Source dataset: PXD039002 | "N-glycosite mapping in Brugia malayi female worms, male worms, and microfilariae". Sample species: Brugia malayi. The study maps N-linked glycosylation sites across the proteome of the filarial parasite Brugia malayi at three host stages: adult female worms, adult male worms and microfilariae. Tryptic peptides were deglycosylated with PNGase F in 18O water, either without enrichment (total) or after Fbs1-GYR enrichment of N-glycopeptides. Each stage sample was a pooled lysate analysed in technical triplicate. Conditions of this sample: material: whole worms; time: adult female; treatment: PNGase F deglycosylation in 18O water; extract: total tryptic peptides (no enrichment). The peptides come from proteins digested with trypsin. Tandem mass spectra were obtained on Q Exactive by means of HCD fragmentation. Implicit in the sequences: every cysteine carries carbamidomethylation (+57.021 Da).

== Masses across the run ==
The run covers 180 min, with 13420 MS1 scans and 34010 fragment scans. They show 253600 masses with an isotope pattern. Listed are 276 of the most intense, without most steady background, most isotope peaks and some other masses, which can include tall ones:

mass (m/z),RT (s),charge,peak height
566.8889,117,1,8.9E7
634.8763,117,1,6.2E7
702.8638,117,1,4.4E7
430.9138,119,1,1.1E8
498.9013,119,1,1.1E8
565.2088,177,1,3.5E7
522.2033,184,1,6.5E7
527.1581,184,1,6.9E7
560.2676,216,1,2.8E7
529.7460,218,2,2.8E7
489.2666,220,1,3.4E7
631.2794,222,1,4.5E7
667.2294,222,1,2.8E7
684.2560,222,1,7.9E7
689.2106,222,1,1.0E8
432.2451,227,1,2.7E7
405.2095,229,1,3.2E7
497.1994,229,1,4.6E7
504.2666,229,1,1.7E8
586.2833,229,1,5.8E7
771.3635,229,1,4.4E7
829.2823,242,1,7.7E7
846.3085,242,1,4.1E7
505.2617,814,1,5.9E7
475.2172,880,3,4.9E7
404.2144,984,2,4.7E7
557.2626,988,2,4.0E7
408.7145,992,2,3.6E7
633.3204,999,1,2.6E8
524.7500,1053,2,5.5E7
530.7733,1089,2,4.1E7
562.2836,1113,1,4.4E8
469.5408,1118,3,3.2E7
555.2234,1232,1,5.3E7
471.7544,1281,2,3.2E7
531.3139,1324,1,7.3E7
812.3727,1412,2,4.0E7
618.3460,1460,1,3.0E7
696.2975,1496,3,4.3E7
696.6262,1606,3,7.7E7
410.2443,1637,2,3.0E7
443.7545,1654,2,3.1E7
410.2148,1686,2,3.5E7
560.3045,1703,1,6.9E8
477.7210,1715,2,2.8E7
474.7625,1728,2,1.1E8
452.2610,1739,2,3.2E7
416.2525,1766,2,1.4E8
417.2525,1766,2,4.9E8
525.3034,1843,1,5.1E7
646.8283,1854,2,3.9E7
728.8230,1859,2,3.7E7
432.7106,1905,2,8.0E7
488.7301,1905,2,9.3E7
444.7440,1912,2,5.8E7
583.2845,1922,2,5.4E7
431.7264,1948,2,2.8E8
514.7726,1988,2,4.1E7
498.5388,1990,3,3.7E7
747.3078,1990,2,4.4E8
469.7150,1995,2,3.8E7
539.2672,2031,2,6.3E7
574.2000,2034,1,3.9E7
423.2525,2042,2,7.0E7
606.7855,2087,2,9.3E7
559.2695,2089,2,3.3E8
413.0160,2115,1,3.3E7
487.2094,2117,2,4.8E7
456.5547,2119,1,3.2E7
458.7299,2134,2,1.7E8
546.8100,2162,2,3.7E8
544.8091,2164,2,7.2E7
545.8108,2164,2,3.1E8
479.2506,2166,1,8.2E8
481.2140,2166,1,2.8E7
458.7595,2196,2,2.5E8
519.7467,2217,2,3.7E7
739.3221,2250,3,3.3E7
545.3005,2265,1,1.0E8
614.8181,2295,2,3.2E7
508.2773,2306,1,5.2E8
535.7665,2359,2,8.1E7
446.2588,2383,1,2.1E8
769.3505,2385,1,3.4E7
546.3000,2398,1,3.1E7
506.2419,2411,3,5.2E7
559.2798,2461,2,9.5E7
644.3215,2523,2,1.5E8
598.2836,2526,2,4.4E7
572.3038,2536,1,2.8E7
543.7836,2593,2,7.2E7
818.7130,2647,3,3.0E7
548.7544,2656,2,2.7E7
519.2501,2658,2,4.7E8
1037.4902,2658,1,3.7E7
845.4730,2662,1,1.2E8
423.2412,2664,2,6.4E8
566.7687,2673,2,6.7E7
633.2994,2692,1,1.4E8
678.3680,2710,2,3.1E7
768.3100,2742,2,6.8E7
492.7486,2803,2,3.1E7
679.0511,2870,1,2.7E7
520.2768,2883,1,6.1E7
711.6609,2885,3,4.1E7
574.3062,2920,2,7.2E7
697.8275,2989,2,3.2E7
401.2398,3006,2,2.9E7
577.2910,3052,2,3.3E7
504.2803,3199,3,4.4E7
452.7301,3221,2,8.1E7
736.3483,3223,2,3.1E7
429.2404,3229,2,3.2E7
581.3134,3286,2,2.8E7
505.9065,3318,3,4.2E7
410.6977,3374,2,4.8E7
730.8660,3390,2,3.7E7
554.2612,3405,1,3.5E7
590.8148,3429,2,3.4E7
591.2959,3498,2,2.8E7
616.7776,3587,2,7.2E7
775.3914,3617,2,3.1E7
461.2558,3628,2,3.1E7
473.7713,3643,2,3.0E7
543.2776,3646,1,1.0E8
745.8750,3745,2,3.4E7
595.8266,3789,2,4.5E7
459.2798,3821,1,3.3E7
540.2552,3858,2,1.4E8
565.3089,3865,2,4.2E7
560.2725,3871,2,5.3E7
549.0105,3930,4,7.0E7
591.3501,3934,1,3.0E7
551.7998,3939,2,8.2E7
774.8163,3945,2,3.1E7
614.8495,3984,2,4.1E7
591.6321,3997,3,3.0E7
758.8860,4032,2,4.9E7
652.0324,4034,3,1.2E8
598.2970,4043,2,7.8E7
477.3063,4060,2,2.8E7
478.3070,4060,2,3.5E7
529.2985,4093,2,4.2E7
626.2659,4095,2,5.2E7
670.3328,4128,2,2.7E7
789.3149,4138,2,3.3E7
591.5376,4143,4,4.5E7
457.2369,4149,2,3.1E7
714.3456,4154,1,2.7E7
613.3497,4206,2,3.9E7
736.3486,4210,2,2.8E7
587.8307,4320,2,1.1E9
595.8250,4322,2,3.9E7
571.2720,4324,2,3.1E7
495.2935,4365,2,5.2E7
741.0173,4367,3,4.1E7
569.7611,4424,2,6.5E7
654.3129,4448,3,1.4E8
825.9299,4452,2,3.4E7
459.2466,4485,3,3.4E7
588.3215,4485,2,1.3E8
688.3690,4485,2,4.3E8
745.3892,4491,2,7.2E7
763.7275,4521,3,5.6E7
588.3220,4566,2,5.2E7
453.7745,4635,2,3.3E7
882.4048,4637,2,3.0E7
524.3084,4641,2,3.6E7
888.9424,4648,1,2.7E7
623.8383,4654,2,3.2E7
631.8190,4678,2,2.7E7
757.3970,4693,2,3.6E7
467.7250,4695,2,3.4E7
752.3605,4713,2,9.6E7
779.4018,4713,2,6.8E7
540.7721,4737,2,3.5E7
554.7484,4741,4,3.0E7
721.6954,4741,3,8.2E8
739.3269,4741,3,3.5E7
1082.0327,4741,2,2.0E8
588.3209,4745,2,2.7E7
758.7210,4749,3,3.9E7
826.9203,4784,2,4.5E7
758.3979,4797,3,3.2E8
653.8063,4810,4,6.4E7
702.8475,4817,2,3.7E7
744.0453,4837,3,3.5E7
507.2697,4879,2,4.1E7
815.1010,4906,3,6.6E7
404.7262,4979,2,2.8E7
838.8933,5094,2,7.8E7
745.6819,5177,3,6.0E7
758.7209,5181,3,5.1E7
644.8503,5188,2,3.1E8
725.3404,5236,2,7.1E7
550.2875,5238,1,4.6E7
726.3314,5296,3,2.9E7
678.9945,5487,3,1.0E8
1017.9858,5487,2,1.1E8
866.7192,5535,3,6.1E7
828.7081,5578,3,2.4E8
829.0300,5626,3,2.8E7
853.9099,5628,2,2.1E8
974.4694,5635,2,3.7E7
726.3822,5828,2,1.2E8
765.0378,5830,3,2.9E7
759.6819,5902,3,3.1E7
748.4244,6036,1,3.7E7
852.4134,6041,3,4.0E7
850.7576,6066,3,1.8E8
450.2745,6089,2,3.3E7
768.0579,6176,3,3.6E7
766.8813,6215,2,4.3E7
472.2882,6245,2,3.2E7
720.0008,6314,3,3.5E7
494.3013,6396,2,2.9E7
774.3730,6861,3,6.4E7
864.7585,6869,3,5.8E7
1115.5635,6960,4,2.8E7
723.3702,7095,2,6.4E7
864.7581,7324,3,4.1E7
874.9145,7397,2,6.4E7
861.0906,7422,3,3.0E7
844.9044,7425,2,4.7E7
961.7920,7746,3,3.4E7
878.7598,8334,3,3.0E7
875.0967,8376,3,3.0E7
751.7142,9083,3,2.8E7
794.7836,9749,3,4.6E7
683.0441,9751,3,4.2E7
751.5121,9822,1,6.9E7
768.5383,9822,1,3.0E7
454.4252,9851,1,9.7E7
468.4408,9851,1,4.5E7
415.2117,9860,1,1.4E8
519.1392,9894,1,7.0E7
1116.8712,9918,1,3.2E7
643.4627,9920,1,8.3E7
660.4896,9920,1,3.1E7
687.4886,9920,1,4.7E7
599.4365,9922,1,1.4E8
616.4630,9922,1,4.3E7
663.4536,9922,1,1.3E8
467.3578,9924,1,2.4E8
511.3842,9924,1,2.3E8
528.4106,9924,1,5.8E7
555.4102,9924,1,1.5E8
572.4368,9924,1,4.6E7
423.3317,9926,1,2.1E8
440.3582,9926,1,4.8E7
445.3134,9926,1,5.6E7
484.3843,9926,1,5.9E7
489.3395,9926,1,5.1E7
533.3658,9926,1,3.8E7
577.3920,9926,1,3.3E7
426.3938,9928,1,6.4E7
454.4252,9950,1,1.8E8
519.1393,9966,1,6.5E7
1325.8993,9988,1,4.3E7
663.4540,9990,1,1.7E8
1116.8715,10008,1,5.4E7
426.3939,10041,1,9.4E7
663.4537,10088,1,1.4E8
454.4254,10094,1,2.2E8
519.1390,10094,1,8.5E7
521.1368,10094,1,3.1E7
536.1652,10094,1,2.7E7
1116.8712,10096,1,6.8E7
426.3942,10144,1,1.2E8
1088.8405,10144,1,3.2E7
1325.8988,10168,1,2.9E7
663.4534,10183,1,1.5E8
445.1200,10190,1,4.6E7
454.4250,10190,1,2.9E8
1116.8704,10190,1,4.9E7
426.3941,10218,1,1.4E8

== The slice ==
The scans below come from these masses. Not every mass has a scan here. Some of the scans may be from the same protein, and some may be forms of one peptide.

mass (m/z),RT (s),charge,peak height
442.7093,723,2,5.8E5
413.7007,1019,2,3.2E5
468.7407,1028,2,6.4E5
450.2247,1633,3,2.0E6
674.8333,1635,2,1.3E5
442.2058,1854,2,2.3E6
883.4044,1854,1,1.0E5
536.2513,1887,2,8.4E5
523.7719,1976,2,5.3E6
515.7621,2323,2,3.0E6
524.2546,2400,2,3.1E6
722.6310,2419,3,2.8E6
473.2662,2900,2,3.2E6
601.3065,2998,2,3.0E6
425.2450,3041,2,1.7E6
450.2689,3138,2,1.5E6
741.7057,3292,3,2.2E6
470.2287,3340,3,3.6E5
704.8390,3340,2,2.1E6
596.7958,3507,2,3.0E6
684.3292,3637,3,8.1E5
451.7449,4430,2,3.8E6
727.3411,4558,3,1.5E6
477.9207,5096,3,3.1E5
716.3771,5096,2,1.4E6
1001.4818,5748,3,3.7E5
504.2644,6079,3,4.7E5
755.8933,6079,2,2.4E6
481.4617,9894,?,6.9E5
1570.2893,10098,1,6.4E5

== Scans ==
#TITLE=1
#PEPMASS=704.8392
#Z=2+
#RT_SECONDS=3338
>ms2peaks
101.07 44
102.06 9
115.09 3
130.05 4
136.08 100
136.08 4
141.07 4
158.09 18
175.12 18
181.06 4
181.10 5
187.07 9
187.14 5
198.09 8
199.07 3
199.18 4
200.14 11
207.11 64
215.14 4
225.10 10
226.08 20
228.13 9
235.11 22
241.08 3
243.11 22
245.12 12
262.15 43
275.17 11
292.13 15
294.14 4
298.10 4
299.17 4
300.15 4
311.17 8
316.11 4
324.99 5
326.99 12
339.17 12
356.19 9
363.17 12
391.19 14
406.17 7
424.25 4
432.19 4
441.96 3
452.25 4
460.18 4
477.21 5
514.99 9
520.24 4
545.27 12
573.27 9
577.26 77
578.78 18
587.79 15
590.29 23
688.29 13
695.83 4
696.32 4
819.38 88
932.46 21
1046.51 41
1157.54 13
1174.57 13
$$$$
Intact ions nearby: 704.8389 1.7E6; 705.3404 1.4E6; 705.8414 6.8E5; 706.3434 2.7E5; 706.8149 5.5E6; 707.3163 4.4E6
Matches:
1) AYQNLLEGEESR	99%
Protein: BMA-LMN-1, isoform c (Bma-lmn-1, A0A1I9G628)
Peak labels:
  101.07 imm(Q)
  102.06 imm(E)
  136.08 imm(Y)
  158.09 y1-NH3
  175.12 y1
  187.07 EG internal
  200.14 NL-CO internal
  207.11 a2
  228.13 NL internal
  235.11 b2
  243.11 QN internal
  245.12 y2-NH3
  262.15 y2
  292.13 YQ internal
  298.10 EGE-H2O internal
  300.15 LEG internal
  316.11 EGE internal
  356.19 QNL internal
  363.17 b3
  391.19 y3
  406.17 YQN internal
  460.18 b4-NH3
  477.21 b4
  520.24 y4
  573.27 b5-NH3
  577.26 y5
  578.78 y10-H2O^2
  587.79 y10^2
  590.29 b5
  688.29 y6-H2O
  695.83 prec-H2O^2
  696.32 prec-NH3^2
  819.38 y7
  932.46 y8
  1046.51 y9
  1157.54 y10-NH3
  1174.57 y10

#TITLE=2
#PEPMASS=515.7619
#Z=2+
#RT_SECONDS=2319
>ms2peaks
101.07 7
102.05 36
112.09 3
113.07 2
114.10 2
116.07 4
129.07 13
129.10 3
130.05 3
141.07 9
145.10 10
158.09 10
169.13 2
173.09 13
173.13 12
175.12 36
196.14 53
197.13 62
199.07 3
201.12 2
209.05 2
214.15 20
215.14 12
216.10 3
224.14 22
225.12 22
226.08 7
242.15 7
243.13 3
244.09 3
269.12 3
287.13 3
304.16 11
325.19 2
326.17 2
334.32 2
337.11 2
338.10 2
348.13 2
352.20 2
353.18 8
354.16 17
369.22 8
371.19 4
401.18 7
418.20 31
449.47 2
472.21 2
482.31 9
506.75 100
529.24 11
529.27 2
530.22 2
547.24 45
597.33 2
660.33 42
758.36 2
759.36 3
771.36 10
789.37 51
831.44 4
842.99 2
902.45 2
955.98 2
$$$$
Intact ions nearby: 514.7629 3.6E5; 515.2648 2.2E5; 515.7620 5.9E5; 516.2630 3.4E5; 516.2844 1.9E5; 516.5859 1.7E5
Matches:
1) QLELENER	99%
Protein: BMA-LMN-1, isoform c (Bma-lmn-1, A0A1I9G628)
Peak labels:
  101.07 a1
  102.05 imm(E)
  112.09 imm(R-NH3)
  158.09 y1-NH3
  175.12 y1
  214.15 a2
  215.14 LE-CO internal
  216.10 EN-CO internal
  224.14 b2-H2O
  225.12 b2-NH3
  226.08 EN-H2O internal
  242.15 b2
  243.13 LE internal
  244.09 EN internal
  287.13 y2-NH3
  304.16 y2
  353.18 b3-H2O
  354.16 b3-NH3
  371.19 b3
  401.18 y3-NH3
  418.20 y3
  506.75 prec-H2O^2
  529.24 y4-H2O
  530.22 y4-NH3
  547.24 y4
  660.33 y5
  771.36 y6-H2O
  789.37 y6
  902.45 y7

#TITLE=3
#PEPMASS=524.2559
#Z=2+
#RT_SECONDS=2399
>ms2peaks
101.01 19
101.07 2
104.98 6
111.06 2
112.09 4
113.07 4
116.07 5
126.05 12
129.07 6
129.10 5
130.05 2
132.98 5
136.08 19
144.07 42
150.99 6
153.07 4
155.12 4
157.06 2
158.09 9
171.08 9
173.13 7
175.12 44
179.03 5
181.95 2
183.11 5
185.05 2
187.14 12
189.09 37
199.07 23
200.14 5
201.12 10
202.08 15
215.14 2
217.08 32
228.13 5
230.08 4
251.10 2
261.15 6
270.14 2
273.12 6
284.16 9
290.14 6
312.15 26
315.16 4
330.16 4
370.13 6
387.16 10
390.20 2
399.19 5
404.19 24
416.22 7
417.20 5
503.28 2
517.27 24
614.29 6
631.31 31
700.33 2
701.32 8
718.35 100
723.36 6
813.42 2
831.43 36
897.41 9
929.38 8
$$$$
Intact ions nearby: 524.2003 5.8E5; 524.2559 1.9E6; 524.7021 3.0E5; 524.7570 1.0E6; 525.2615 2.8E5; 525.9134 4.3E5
Matches:
1) DTLSNLNDR	99%
Protein: BMA-LMN-1, isoform c (Bma-lmn-1, A0A1I9G628)
Peak labels:
  112.09 imm(R-NH3)
  158.09 y1-NH3
  173.13 LS-CO internal
  175.12 y1
  183.11 LS-H2O internal
  187.14 TL-CO internal
  189.09 a2
  199.07 b2-H2O
  200.14 NL-CO internal
  201.12 LS internal
  202.08 SN internal
  215.14 TL internal
  217.08 b2
  228.13 NL internal
  230.08 ND internal
  273.12 y2-NH3
  290.14 y2
  312.15 b3-H2O
  315.16 LSN internal
  330.16 b3
  387.16 y3-NH3
  399.19 b4-H2O
  404.19 y3
  416.22 y7^2
  417.20 b4
  517.27 y4
  614.29 y5-NH3
  631.31 y5
  700.33 y6-H2O
  701.32 y6-NH3
  718.35 y6
  813.42 y7-H2O
  831.43 y7

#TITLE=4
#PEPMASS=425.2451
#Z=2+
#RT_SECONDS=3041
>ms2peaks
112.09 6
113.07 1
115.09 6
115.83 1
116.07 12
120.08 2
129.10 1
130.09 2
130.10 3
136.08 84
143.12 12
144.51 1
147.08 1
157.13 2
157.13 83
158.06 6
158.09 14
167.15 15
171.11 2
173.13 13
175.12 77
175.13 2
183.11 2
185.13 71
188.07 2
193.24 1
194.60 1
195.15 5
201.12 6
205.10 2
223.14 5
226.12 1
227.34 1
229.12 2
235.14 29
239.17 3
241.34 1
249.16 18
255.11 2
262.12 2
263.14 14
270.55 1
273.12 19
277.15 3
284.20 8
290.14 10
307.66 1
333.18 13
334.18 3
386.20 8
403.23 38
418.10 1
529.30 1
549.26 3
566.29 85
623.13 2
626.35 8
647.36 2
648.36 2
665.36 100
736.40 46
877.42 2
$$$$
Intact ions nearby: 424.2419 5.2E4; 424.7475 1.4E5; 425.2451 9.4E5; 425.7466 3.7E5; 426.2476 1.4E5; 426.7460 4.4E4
Matches:
1) LAVYIDR	99%
Protein: BMA-LMN-1, isoform c (Bma-lmn-1, A0A1I9G628)
Peak labels:
  112.09 imm(R-NH3)
  136.08 imm(Y)
  143.12 AV-CO internal
  157.13 a2
  158.09 y1-NH3
  171.11 AV internal
  175.12 y1
  185.13 b2
  201.12 ID-CO internal
  229.12 ID internal
  235.14 VY-CO internal
  249.16 YI-CO internal
  263.14 VY internal
  273.12 y2-NH3
  277.15 YI internal
  284.20 b3
  290.14 y2
  333.18 y5^2
  334.18 AVY internal
  386.20 y3-NH3
  403.23 y3
  549.26 y4-NH3
  566.29 y4
  665.36 y5
  736.40 y6

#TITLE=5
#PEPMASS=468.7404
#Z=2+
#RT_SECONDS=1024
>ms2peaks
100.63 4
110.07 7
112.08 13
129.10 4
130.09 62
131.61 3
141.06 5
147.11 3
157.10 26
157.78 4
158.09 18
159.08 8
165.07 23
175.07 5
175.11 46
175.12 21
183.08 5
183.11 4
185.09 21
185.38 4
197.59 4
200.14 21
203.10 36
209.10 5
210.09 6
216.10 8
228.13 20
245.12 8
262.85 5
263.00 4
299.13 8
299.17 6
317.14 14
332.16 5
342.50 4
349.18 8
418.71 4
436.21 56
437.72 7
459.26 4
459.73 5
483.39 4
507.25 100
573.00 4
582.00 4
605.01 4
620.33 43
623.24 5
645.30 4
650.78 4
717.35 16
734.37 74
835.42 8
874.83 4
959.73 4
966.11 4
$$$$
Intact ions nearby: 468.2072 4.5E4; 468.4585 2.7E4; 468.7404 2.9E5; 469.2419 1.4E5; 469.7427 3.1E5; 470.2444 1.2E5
Matches:
1) TTNLASSSR	99%
Protein: BMA-LMN-1, isoform c (Bma-lmn-1, A0A1I9G628)
Peak labels:
  141.06 AS-H2O internal
  158.09 y1-NH3
  159.08 AS internal
  175.07 SS internal
  175.11 a2
  175.12 y1
  185.09 b2-H2O
  200.14 NL-CO internal
  203.10 b2
  216.10 TN internal
  228.13 NL internal
  245.12 y2-NH3
  299.13 b3-H2O
  299.17 NLA internal
  317.14 b3
  332.16 y3-NH3
  349.18 y3
  436.21 y4
  459.73 prec-H2O^2
  507.25 y5
  620.33 y6
  717.35 y7-NH3
  734.37 y7
  835.42 y8

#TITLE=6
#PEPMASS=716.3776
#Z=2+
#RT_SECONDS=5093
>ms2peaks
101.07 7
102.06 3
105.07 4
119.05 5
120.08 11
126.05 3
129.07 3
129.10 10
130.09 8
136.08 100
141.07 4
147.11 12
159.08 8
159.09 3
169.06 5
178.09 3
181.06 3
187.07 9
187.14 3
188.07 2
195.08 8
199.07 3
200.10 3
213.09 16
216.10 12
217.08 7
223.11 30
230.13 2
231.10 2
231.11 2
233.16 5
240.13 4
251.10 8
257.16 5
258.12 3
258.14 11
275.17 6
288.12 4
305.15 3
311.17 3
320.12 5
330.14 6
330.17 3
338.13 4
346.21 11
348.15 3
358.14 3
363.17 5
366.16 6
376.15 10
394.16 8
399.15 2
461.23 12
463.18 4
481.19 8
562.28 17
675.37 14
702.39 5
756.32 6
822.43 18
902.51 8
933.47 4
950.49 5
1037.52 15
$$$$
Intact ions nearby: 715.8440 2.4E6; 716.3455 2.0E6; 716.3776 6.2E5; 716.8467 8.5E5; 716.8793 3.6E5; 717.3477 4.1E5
Matches:
1) GEETISIGQWAIK	90%
Protein: BMA-LMN-1, isoform c (Bma-lmn-1, A0A1I9G628)
Peak labels:
  101.07 imm(Q)
  102.06 imm(E)
  129.10 y1-H2O
  130.09 y1-NH3
  147.11 y1
  159.08 a2
  159.09 imm(W)
  169.06 b2-H2O
  187.07 b2
  288.12 a3
  399.15 b4-H2O
  702.39 y6
  902.51 y8

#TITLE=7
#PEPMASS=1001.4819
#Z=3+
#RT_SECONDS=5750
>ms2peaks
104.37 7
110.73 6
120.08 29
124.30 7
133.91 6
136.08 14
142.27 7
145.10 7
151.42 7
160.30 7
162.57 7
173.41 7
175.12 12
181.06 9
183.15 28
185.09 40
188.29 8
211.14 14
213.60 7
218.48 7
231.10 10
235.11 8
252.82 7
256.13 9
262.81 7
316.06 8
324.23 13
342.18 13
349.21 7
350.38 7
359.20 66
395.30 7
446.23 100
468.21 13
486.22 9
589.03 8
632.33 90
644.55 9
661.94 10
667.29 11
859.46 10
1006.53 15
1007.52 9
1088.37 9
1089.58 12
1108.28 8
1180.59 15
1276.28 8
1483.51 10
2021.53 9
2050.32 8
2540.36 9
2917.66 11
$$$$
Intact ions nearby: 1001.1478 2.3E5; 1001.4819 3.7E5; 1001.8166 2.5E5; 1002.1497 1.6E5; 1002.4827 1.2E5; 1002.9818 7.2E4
Matches:
1) TATTEYPILVESGGDGTESSFNISVSPSR as its M+1 isotope	90%
Protein: BMA-LMN-1, isoform c (Bma-lmn-1, A0A1I9G628)
Peak labels:
  120.08 imm(F)
  136.08 imm(Y)
  145.10 a2
  175.12 y1
  183.15 PI-CO internal
  185.09 SP internal
  211.14 PI internal
  231.10 TE internal
  235.11 SF internal
  256.13 b3-H2O
  324.23 PIL internal
  342.18 y3-NH3
  359.20 y3
  446.23 y4
  486.22 b5-H2O
  632.33 y6
  667.29 b6
  859.46 y8
  1006.53 y9
  1089.58 b10
  1180.59 y11

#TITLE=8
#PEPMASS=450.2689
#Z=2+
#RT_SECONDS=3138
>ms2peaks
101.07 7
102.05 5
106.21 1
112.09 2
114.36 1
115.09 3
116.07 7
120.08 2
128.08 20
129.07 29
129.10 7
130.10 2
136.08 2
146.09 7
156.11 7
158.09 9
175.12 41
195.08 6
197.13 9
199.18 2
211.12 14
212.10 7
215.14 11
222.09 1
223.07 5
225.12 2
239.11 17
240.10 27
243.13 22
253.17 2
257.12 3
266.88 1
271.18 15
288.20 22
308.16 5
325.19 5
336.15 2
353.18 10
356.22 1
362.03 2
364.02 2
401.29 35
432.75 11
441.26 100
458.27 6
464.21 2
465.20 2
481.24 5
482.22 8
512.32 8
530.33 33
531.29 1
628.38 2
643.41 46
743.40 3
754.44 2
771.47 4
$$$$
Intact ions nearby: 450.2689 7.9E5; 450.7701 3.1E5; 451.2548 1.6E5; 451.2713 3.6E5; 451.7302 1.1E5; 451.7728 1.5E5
Matches:
1) QQLEILR	99%
Protein: BMA-LMN-1, isoform c (Bma-lmn-1, A0A1I9G628)
Peak labels:
  101.07 a1
  102.05 imm(E)
  112.09 imm(R-NH3)
  158.09 y1-NH3
  175.12 y1
  215.14 LE-CO internal
  225.12 LE-H2O internal
  239.11 b2-H2O
  240.10 b2-NH3
  243.13 LE internal
  257.12 b2
  271.18 y2-NH3
  288.20 y2
  353.18 b3-NH3
  356.22 LEI internal
  401.29 y3
  441.26 prec-H2O^2
  481.24 b4-H2O
  482.22 b4-NH3
  512.32 y4-H2O
  530.33 y4
  643.41 y5
  754.44 y6-NH3
  771.47 y6

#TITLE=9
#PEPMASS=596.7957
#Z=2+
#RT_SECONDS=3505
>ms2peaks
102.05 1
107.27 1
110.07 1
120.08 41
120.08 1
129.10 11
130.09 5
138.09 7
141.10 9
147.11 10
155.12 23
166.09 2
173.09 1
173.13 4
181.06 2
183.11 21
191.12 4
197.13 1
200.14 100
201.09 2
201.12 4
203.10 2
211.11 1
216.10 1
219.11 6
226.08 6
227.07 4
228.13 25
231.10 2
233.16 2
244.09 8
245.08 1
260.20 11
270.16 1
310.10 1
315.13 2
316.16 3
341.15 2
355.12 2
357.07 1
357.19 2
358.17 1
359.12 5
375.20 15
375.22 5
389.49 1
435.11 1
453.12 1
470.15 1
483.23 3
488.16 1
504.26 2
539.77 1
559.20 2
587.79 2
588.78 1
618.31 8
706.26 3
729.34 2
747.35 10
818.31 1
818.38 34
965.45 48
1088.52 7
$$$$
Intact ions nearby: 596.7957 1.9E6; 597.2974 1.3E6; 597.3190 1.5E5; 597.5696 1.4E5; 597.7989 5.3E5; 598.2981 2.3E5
Matches:
1) NLFAENEDLK	99%
Protein: BMA-LMN-1, isoform c (Bma-lmn-1, A0A1I9G628)
Peak labels:
  102.05 imm(E)
  120.08 imm(F)
  129.10 y1-H2O
  130.09 y1-NH3
  147.11 y1
  173.09 AE-CO internal
  191.12 FA-CO internal
  200.14 a2
  201.09 AE internal
  211.11 b2-NH3
  216.10 EN-CO internal
  219.11 FA internal
  226.08 EN-H2O internal
  227.07 ED-H2O internal
  228.13 b2
  244.09 EN internal
  245.08 ED internal
  260.20 y2
  315.13 AEN internal
  357.19 b3-H2O
  358.17 b3-NH3
  359.12 NED internal
  375.20 b3
  375.22 y3
  483.23 y8^2
  488.16 ENED internal
  504.26 y4
  539.77 y9^2
  587.79 prec-H2O^2
  618.31 y5
  729.34 y6-H2O
  747.35 y6
  818.38 y7
  965.45 y8

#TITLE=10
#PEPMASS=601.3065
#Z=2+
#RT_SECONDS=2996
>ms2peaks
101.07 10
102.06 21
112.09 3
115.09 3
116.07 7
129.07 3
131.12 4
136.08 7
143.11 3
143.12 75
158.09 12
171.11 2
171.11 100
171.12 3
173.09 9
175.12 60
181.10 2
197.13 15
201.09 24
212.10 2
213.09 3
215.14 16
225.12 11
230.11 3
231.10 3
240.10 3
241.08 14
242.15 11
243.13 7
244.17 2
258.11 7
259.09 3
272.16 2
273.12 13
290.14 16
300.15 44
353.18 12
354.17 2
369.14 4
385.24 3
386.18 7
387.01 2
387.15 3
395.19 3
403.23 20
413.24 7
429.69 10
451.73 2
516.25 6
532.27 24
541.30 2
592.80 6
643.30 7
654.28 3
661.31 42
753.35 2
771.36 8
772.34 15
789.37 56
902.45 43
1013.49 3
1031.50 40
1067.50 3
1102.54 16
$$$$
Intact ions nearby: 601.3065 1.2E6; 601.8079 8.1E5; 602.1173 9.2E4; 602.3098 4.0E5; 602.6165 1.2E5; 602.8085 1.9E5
Matches:
1) VAELQEEIDR	99%
Protein: BMA-LMN-1, isoform c (Bma-lmn-1, A0A1I9G628)
Peak labels:
  101.07 imm(Q)
  102.06 imm(E)
  112.09 imm(R-NH3)
  143.12 a2
  158.09 y1-NH3
  171.11 b2
  173.09 AE-CO internal
  175.12 y1
  201.09 AE internal
  215.14 EL-CO internal
  225.12 EL-H2O internal
  230.11 QE-CO internal
  231.10 EE-CO internal
  240.10 QE-H2O internal
  241.08 EE-H2O internal
  242.15 LQ internal
  243.13 EL internal
  258.11 QE internal
  259.09 EE internal
  272.16 a3
  273.12 y2-NH3
  290.14 y2
  300.15 b3
  369.14 QEE-H2O internal
  385.24 a4
  386.18 y6-H2O^2
  387.15 QEE internal
  395.19 y6^2
  403.23 y3
  413.24 b4
  451.73 y7^2
  516.25 y8^2
  532.27 y4
  541.30 b5
  643.30 y5-H2O
  661.31 y5
  771.36 y6-H2O
  772.34 y6-NH3
  789.37 y6
  902.45 y7
  1013.49 y8-H2O
  1031.50 y8
  1102.54 y9

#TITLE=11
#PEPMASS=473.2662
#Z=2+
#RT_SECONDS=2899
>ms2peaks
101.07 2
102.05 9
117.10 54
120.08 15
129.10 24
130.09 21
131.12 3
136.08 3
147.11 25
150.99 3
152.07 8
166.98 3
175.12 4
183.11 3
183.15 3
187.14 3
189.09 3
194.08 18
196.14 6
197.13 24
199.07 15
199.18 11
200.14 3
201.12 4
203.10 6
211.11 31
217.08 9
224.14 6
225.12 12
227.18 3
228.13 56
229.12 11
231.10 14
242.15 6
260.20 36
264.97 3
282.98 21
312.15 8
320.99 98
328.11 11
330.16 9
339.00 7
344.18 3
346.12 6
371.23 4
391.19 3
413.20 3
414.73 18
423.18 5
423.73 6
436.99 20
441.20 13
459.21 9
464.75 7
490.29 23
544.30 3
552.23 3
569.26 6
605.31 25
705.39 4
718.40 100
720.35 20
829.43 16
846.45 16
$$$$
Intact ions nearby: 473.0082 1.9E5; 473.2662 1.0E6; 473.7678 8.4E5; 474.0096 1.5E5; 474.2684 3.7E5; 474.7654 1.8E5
Matches:
1) VQLDTELK	99%
Protein: BMA-LMN-1, isoform c (Bma-lmn-1, A0A1I9G628)
Peak labels:
  101.07 imm(Q)
  102.05 imm(E)
  129.10 y1-H2O
  130.09 y1-NH3
  147.11 y1
  189.09 DT-CO internal
  199.07 DT-H2O internal
  200.14 a2
  201.12 LD-CO internal
  203.10 TE-CO internal
  211.11 b2-NH3
  217.08 DT internal
  228.13 b2
  229.12 LD internal
  231.10 TE internal
  242.15 QL internal
  260.20 y2
  312.15 LDT-H2O internal
  328.11 DTE-H2O internal
  330.16 LDT internal
  344.18 TEL internal
  346.12 DTE internal
  371.23 y3-H2O
  414.73 y7-H2O^2
  423.73 y7^2
  459.21 LDTE internal
  464.75 prec-NH3^2
  490.29 y4
  605.31 y5
  718.40 y6
  829.43 y7-NH3
  846.45 y7

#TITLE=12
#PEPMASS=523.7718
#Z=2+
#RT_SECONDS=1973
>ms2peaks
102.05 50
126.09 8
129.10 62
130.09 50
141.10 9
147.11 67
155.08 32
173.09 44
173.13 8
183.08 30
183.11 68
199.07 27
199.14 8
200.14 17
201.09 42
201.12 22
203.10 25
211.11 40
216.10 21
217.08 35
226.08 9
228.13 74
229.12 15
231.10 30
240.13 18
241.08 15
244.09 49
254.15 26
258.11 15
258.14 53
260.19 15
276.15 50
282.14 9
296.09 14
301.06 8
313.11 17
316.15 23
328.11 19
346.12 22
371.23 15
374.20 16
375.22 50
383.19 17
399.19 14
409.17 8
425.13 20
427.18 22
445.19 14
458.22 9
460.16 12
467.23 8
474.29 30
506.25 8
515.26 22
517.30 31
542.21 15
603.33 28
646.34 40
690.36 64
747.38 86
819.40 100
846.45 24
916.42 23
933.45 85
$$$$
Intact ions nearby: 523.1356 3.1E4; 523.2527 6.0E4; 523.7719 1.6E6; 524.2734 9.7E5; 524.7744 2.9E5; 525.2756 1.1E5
Matches:
1) INESEVVEK	99%
Protein: BMA-LMN-1, isoform c (Bma-lmn-1, A0A1I9G628)
Peak labels:
  102.05 imm(E)
  129.10 y1-H2O
  130.09 y1-NH3
  147.11 y1
  199.07 ES-H2O internal
  199.14 VV internal
  200.14 a2
  201.12 EV-CO internal
  211.11 b2-NH3
  216.10 NE-CO internal
  217.08 ES internal
  226.08 NE-H2O internal
  228.13 b2
  229.12 EV internal
  244.09 NE internal
  258.14 y2-H2O
  276.15 y2
  316.15 SEV internal
  328.11 ESE-H2O internal
  346.12 ESE internal
  375.22 y3
  427.18 b4-NH3
  445.19 ESEV internal
  458.22 y8-H2O^2
  460.16 NESE internal
  467.23 y8^2
  474.29 y4
  515.26 prec-NH3^2
  603.33 y5
  690.36 y6
  819.40 y7
  916.42 y8-NH3
  933.45 y8

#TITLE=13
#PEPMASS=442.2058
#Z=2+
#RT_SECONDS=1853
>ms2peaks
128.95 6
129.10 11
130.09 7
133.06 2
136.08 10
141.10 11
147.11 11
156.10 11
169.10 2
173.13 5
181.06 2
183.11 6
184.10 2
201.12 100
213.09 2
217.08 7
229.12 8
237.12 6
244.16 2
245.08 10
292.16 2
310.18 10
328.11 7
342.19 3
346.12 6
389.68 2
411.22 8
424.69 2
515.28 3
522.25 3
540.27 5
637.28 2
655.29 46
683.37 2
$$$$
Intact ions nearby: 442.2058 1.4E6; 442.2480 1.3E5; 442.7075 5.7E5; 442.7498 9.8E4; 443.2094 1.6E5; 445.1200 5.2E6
Matches:
1) DIDETYK	99%
Protein: BMA-LMN-1, isoform c (Bma-lmn-1, A0A1I9G628)
Peak labels:
  129.10 y1-H2O
  130.09 y1-NH3
  136.08 imm(Y)
  147.11 y1
  201.12 a2
  217.08 DE-CO internal
  229.12 b2
  245.08 DE internal
  292.16 y2-H2O
  310.18 y2
  328.11 DET-H2O internal
  346.12 DET internal
  411.22 y3
  522.25 y4-H2O
  540.27 y4
  637.28 y5-H2O
  655.29 y5

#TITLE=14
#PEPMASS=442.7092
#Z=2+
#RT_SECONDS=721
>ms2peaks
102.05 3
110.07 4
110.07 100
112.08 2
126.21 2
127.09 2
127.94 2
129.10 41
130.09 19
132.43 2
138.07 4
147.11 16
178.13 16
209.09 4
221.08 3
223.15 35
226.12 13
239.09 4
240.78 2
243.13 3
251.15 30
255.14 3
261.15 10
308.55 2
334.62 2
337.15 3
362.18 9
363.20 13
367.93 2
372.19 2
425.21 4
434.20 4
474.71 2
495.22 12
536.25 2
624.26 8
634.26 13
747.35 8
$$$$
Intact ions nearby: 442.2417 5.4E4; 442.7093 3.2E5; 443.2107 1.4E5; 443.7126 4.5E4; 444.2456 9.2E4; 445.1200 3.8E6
Matches:
1) HLEDENK	99%
Protein: BMA-LMN-1, isoform c (Bma-lmn-1, A0A1I9G628)
Peak labels:
  102.05 imm(E)
  110.07 imm(H)
  129.10 y1-H2O
  130.09 y1-NH3
  147.11 y1
  223.15 a2
  243.13 LE internal
  251.15 b2
  261.15 y2
  362.18 b3-H2O
  372.19 y3-H2O
  434.20 prec-NH3^2
  495.22 b4
  624.26 b5
  634.26 y5
  747.35 y6

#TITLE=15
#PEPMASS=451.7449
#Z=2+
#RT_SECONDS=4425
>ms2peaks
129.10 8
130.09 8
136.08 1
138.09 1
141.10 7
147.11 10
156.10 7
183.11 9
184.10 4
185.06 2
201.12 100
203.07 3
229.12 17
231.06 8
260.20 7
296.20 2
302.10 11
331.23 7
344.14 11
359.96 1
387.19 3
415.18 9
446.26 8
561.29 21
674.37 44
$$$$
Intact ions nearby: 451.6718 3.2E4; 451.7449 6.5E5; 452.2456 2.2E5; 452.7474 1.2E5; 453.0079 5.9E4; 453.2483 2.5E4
Matches:
1) DLIDDALK	99%
Protein: BMA-LMN-1, isoform c (Bma-lmn-1, A0A1I9G628)
Peak labels:
  129.10 y1-H2O
  130.09 y1-NH3
  147.11 y1
  201.12 a2
  203.07 DD-CO internal
  229.12 b2
  231.06 DD internal
  260.20 y2
  302.10 DDA internal
  331.23 y3
  344.14 IDD internal
  415.18 IDDA internal
  446.26 y4
  561.29 y5
  674.37 y6

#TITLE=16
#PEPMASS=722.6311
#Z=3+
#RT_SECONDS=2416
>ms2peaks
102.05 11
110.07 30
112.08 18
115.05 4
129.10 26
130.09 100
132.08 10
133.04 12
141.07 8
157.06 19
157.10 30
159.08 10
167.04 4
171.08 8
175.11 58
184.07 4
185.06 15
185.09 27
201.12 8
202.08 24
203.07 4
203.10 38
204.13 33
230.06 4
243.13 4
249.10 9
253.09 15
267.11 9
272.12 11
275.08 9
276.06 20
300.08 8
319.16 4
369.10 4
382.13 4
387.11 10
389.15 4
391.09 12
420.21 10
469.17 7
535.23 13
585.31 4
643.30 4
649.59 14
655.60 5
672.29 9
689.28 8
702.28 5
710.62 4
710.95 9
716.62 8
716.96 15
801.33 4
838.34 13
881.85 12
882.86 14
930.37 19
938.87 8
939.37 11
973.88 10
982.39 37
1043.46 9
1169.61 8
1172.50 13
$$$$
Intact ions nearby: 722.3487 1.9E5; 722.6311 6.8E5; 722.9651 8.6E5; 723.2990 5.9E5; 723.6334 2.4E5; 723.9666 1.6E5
Matches:
1) TTSNSDCDIEIEEHDTDGK	99%
Protein: BMA-LMN-1, isoform c (Bma-lmn-1, A0A1I9G628)
Peak labels:
  102.05 imm(E)
  110.07 imm(H)
  129.10 y1-H2O
  130.09 y1-NH3
  133.04 imm(C(cam))
  175.11 a2
  184.07 SN-H2O internal
  185.06 SD-H2O internal
  185.09 b2-H2O
  202.08 SN internal
  203.07 SD internal
  203.10 b2
  204.13 y2
  243.13 IE internal
  249.10 EH-H2O internal
  253.09 HD internal
  267.11 EH internal
  272.12 b3-H2O
  276.06 DC internal
  319.16 y3
  382.13 EHD internal
  389.15 CDI internal
  391.09 DCD internal
  420.21 y4
  469.17 HDTD internal
  535.23 y5
  643.30 y11^2
  672.29 y6
  716.62 prec-H2O^3
  716.96 prec-NH3^3
  801.33 y7
  838.34 y14^2
  881.85 y15^2
  930.37 y8
  938.87 y16^2
  939.37 y16^2 13C
  973.88 y17-NH3^2
  982.39 y17^2
  1043.46 y9
  1172.50 y10

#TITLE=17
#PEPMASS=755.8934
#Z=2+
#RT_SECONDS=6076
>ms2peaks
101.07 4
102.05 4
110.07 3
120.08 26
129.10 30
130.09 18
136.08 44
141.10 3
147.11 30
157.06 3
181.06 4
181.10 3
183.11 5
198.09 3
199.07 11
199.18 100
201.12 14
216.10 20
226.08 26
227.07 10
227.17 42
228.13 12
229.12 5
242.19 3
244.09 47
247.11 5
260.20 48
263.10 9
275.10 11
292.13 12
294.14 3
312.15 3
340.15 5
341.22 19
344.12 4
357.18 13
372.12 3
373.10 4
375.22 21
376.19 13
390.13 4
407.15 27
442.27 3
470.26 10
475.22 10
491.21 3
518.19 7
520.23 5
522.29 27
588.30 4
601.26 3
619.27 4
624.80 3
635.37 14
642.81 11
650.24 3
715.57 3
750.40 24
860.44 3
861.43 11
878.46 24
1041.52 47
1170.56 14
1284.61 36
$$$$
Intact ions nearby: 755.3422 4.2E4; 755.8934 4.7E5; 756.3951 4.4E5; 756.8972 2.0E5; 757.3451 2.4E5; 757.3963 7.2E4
Matches:
1) LLNEYQDLFDLK	99%
Protein: BMA-LMN-1, isoform c (Bma-lmn-1, A0A1I9G628)
Peak labels:
  101.07 imm(Q)
  102.05 imm(E)
  120.08 imm(F)
  129.10 y1-H2O
  130.09 y1-NH3
  136.08 imm(Y)
  147.11 y1
  199.18 a2
  201.12 DL-CO internal
  216.10 NE-CO internal
  226.08 NE-H2O internal
  227.17 b2
  228.13 LN internal
  229.12 DL internal
  242.19 y2-H2O
  244.09 NE internal
  260.20 y2
  263.10 FD internal
  292.13 YQ internal
  341.22 b3
  357.18 LNE internal
  375.22 y3
  376.19 DLF internal
  407.15 NEY internal
  442.27 a4
  470.26 b4
  491.21 DLFD internal
  520.23 LNEY internal
  522.29 y4
  635.37 y5
  642.81 y10^2
  750.40 y6
  860.44 y7-H2O
  861.43 y7-NH3
  878.46 y7
  1041.52 y8
  1170.56 y9
  1284.61 y10

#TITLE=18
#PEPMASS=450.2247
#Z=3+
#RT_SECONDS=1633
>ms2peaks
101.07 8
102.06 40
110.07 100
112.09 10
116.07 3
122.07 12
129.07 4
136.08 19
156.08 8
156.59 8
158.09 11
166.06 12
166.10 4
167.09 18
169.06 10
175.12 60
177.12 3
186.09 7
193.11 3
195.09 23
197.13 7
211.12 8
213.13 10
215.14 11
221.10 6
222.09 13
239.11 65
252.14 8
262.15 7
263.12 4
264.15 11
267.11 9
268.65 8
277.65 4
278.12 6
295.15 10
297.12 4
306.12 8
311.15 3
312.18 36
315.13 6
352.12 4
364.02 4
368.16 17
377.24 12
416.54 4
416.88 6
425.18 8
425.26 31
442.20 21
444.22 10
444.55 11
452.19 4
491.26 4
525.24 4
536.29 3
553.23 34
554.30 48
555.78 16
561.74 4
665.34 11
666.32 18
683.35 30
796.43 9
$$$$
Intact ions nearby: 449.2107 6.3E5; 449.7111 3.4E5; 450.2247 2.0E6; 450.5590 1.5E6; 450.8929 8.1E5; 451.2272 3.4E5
Matches:
1) THEGQLEEIHR	99%
Protein: BMA-LMN-1, isoform c (Bma-lmn-1, A0A1I9G628)
Peak labels:
  101.07 imm(Q)
  102.06 imm(E)
  110.07 imm(H)
  112.09 imm(R-NH3)
  156.59 y2^2
  158.09 y1-NH3
  175.12 y1
  186.09 GQ internal
  211.12 a2
  213.13 y3^2
  221.10 b2-H2O
  239.11 b2
  267.11 HE internal
  268.65 y4-H2O^2
  277.65 y4^2
  295.15 y2-NH3
  297.12 EGQ-H2O internal
  312.18 y2
  315.13 EGQ internal
  368.16 b3
  416.54 y10^3
  425.18 b4
  425.26 y3
  444.22 prec-H2O^3
  444.55 prec-NH3^3
  452.19 HEGQ internal
  491.26 y8^2
  525.24 a5
  536.29 y4-H2O
  553.23 b5
  554.30 y4
  555.78 y9^2
  665.34 y5-H2O
  666.32 b6
  683.35 y5
  796.43 y6

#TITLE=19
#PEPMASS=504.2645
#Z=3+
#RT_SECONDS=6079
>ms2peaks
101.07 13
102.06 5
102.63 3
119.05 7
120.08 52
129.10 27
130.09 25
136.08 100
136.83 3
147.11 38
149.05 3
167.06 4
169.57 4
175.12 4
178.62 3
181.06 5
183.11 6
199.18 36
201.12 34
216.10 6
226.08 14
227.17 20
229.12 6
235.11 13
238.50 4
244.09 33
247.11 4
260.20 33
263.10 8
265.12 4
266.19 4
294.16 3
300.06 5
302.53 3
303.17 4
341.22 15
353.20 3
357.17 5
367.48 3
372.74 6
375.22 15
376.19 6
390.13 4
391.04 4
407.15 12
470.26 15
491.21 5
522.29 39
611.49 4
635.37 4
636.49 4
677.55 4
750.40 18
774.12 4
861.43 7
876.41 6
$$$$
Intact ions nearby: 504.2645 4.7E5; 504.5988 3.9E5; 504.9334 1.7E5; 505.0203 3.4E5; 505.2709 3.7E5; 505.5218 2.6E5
The same neutral mass as scan 17, at another charge and at about the same time. Shared peaks include that scan's b3, b4, y1, y2, y3, y4, y5 and y6.
Matches:
1) LLNEYQDLFDLK	99%
Protein: BMA-LMN-1, isoform c (Bma-lmn-1, A0A1I9G628)
Peak labels:
  101.07 imm(Q)
  102.06 imm(E)
  120.08 imm(F)
  129.10 y1-H2O
  130.09 y1-NH3
  136.08 imm(Y)
  147.11 y1
  199.18 a2
  201.12 DL-CO internal
  216.10 NE-CO internal
  226.08 NE-H2O internal
  227.17 b2
  229.12 DL internal
  235.11 FD-CO internal
  244.09 NE internal
  260.20 y2
  263.10 FD internal
  341.22 b3
  357.17 LNE internal
  375.22 y3
  376.19 DLF internal
  407.15 NEY internal
  470.26 b4
  491.21 DLFD internal
  522.29 y4
  635.37 y5
  750.40 y6
  861.43 y7-NH3
  876.41 b7

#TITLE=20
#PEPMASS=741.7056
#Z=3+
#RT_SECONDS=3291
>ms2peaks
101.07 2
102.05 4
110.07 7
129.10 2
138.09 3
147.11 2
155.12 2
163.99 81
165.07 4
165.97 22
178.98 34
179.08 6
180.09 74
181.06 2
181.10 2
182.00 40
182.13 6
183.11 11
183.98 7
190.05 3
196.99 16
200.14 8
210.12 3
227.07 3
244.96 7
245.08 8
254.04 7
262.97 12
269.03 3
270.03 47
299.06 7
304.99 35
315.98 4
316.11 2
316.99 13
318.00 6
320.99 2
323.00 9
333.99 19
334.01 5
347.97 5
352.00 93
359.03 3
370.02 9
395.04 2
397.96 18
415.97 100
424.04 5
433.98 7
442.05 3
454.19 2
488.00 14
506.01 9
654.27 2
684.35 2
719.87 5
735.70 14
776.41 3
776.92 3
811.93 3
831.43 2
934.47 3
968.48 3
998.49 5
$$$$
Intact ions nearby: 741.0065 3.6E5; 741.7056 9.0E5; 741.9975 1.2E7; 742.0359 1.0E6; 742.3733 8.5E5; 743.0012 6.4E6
Matches:
1) QVEDEALANTALHNQNQSLK	90%
Protein: BMA-LMN-1, isoform c (Bma-lmn-1, A0A1I9G628)
Peak labels:
  101.07 a1
  102.05 imm(E)
  110.07 imm(H)
  129.10 y1-H2O
  147.11 y1
  200.14 a2
  210.12 b2-H2O
  454.19 b4-H2O
  654.27 b6-H2O
  684.35 y12^2
  719.87 y13^2
  735.70 prec-H2O^3
  776.41 y14^2
  776.92 y14^2 13C
  811.93 y15^2
  831.43 y7
  968.48 y8
  998.49 y18^2

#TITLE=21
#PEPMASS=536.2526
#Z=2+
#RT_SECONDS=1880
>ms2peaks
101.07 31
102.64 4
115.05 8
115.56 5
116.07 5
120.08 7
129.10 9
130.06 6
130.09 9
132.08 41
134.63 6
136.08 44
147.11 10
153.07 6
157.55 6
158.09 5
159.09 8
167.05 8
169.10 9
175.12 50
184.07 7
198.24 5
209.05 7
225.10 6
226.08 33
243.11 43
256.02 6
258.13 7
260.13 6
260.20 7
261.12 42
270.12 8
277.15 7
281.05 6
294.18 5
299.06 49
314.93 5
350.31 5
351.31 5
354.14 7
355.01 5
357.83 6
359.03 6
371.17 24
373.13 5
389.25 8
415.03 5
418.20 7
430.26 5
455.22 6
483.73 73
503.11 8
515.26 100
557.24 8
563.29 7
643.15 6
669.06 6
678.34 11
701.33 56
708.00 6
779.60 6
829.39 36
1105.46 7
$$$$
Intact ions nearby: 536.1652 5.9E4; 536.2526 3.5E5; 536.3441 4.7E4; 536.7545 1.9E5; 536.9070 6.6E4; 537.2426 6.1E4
Matches:
1) NQQWPAGDR	99%
Protein: BMA-LMN-1, isoform c (Bma-lmn-1, A0A1I9G628)
Peak labels:
  101.07 imm(Q)
  158.09 y1-NH3
  159.09 imm(W)
  169.10 PA internal
  175.12 y1
  225.10 b2-H2O
  226.08 b2-NH3
  243.11 b2
  258.13 y5^2
  354.14 b3-NH3
  371.17 b3
  418.20 y4
  515.26 y5
  557.24 b4
  701.33 y6
  829.39 y7

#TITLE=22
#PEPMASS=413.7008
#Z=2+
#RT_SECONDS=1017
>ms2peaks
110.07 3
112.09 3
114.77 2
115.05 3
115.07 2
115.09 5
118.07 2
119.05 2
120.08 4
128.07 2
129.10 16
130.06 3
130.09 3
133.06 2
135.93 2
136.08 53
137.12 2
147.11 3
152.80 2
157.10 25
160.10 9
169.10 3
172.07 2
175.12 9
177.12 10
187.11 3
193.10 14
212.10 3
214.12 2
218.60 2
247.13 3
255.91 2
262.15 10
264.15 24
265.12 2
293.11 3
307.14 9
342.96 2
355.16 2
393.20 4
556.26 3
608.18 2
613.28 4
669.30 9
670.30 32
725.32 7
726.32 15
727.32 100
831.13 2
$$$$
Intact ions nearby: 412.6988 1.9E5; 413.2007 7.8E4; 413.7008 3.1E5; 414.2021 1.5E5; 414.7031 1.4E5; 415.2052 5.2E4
Matches:
1) VGGGYESR as its M+2 isotope	98%
Protein: BMA-LMN-1, isoform c (Bma-lmn-1, A0A1I9G628)
Peak labels:
  112.09 imm(R-NH3)
  129.10 a2
  136.08 imm(Y)
  157.10 b2
  172.07 GGG internal
  175.12 y1
  214.12 b3
  262.15 y2
  725.32 y7
  726.32 y7 13C
  727.32 y7 13C2

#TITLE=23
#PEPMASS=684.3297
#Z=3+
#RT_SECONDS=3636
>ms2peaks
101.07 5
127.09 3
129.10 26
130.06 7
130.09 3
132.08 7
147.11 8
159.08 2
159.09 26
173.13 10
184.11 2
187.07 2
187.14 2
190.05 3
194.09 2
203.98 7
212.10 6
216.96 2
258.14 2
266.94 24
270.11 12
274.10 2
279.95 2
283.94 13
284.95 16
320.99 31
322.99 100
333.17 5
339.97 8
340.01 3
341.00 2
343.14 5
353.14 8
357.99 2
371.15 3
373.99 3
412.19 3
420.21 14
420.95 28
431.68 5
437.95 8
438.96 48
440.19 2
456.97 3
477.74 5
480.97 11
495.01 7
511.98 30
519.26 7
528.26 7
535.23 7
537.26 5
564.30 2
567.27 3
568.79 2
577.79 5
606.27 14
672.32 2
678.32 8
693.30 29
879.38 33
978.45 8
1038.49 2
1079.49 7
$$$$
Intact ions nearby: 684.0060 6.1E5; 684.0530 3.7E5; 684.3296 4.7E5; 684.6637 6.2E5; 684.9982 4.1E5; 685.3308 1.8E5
Matches:
1) QTMKPGDTITVWSADSGEK	99%
Protein: BMA-LMN-1, isoform c (Bma-lmn-1, A0A1I9G628)
Peak labels:
  101.07 a1
  129.10 y1-H2O
  130.09 y1-NH3
  147.11 y1
  159.09 imm(W)
  212.10 b2-H2O
  258.14 y2-H2O
  270.11 PGD internal
  274.10 GDT internal
  333.17 y3
  343.14 b3-H2O
  371.15 PGDT internal
  420.21 y4
  431.68 y8-NH3^2
  440.19 y8^2
  477.74 b9-H2O^2
  528.26 b10-H2O^2
  535.23 y5
  537.26 b10^2
  577.79 b11-H2O^2
  606.27 y6
  678.32 prec-H2O^3
  693.30 y7
  879.38 y8
  978.45 y9
  1079.49 y10

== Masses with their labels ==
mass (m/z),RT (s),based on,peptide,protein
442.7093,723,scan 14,HLEDENK,Bma-lmn-1
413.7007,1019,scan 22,VGGGYESR as its M+2 isotope,Bma-lmn-1
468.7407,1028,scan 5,TTNLASSSR,Bma-lmn-1
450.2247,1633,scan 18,THEGQLEEIHR,Bma-lmn-1
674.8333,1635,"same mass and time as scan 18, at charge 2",THEGQLEEIHR,Bma-lmn-1
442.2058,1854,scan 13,DIDETYK,Bma-lmn-1
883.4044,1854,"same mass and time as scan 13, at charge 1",DIDETYK,Bma-lmn-1
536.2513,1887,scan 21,NQQWPAGDR,Bma-lmn-1
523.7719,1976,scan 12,INESEVVEK,Bma-lmn-1
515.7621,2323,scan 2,QLELENER,Bma-lmn-1
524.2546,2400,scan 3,DTLSNLNDR,Bma-lmn-1
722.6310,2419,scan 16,TTSNSDCDIEIEEHDTDGK,Bma-lmn-1
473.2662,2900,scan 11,VQLDTELK,Bma-lmn-1
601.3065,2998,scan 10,VAELQEEIDR,Bma-lmn-1
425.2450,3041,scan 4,LAVYIDR,Bma-lmn-1
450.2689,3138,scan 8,QQLEILR,Bma-lmn-1
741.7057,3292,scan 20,QVEDEALANTALHNQNQSLK,Bma-lmn-1
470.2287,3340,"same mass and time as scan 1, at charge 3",AYQNLLEGEESR,Bma-lmn-1
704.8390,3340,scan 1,AYQNLLEGEESR,Bma-lmn-1
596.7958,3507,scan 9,NLFAENEDLK,Bma-lmn-1
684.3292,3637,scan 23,QTMKPGDTITVWSADSGEK,Bma-lmn-1
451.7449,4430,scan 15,DLIDDALK,Bma-lmn-1
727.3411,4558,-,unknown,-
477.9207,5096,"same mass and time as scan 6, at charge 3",GEETISIGQWAIK,Bma-lmn-1
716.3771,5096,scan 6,GEETISIGQWAIK,Bma-lmn-1
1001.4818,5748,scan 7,TATTEYPILVESGGDGTESSFNISVSPSR as its M+1 isotope,Bma-lmn-1
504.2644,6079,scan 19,LLNEYQDLFDLK,Bma-lmn-1
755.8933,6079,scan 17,LLNEYQDLFDLK,Bma-lmn-1
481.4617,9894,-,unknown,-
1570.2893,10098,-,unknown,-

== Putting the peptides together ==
- Scans 1, 2, 3, 4, 5, 6, 7, 8, 9, 10, 11, 12, 13, 14, 15, 16, 17, 18, 19, 20, 21, 22 and 23: 22 peptides of BMA-LMN-1, isoform c (Bma-lmn-1, A0A1I9G628). These scans cover residues 13-50, 58-73, 76-83, 88-96, 115-122, 182-205, 207-226, 235-245, 287-293, 326-333, 366-407, 465-483, 491-503, 519-537 and 548-556 of its 598 residues.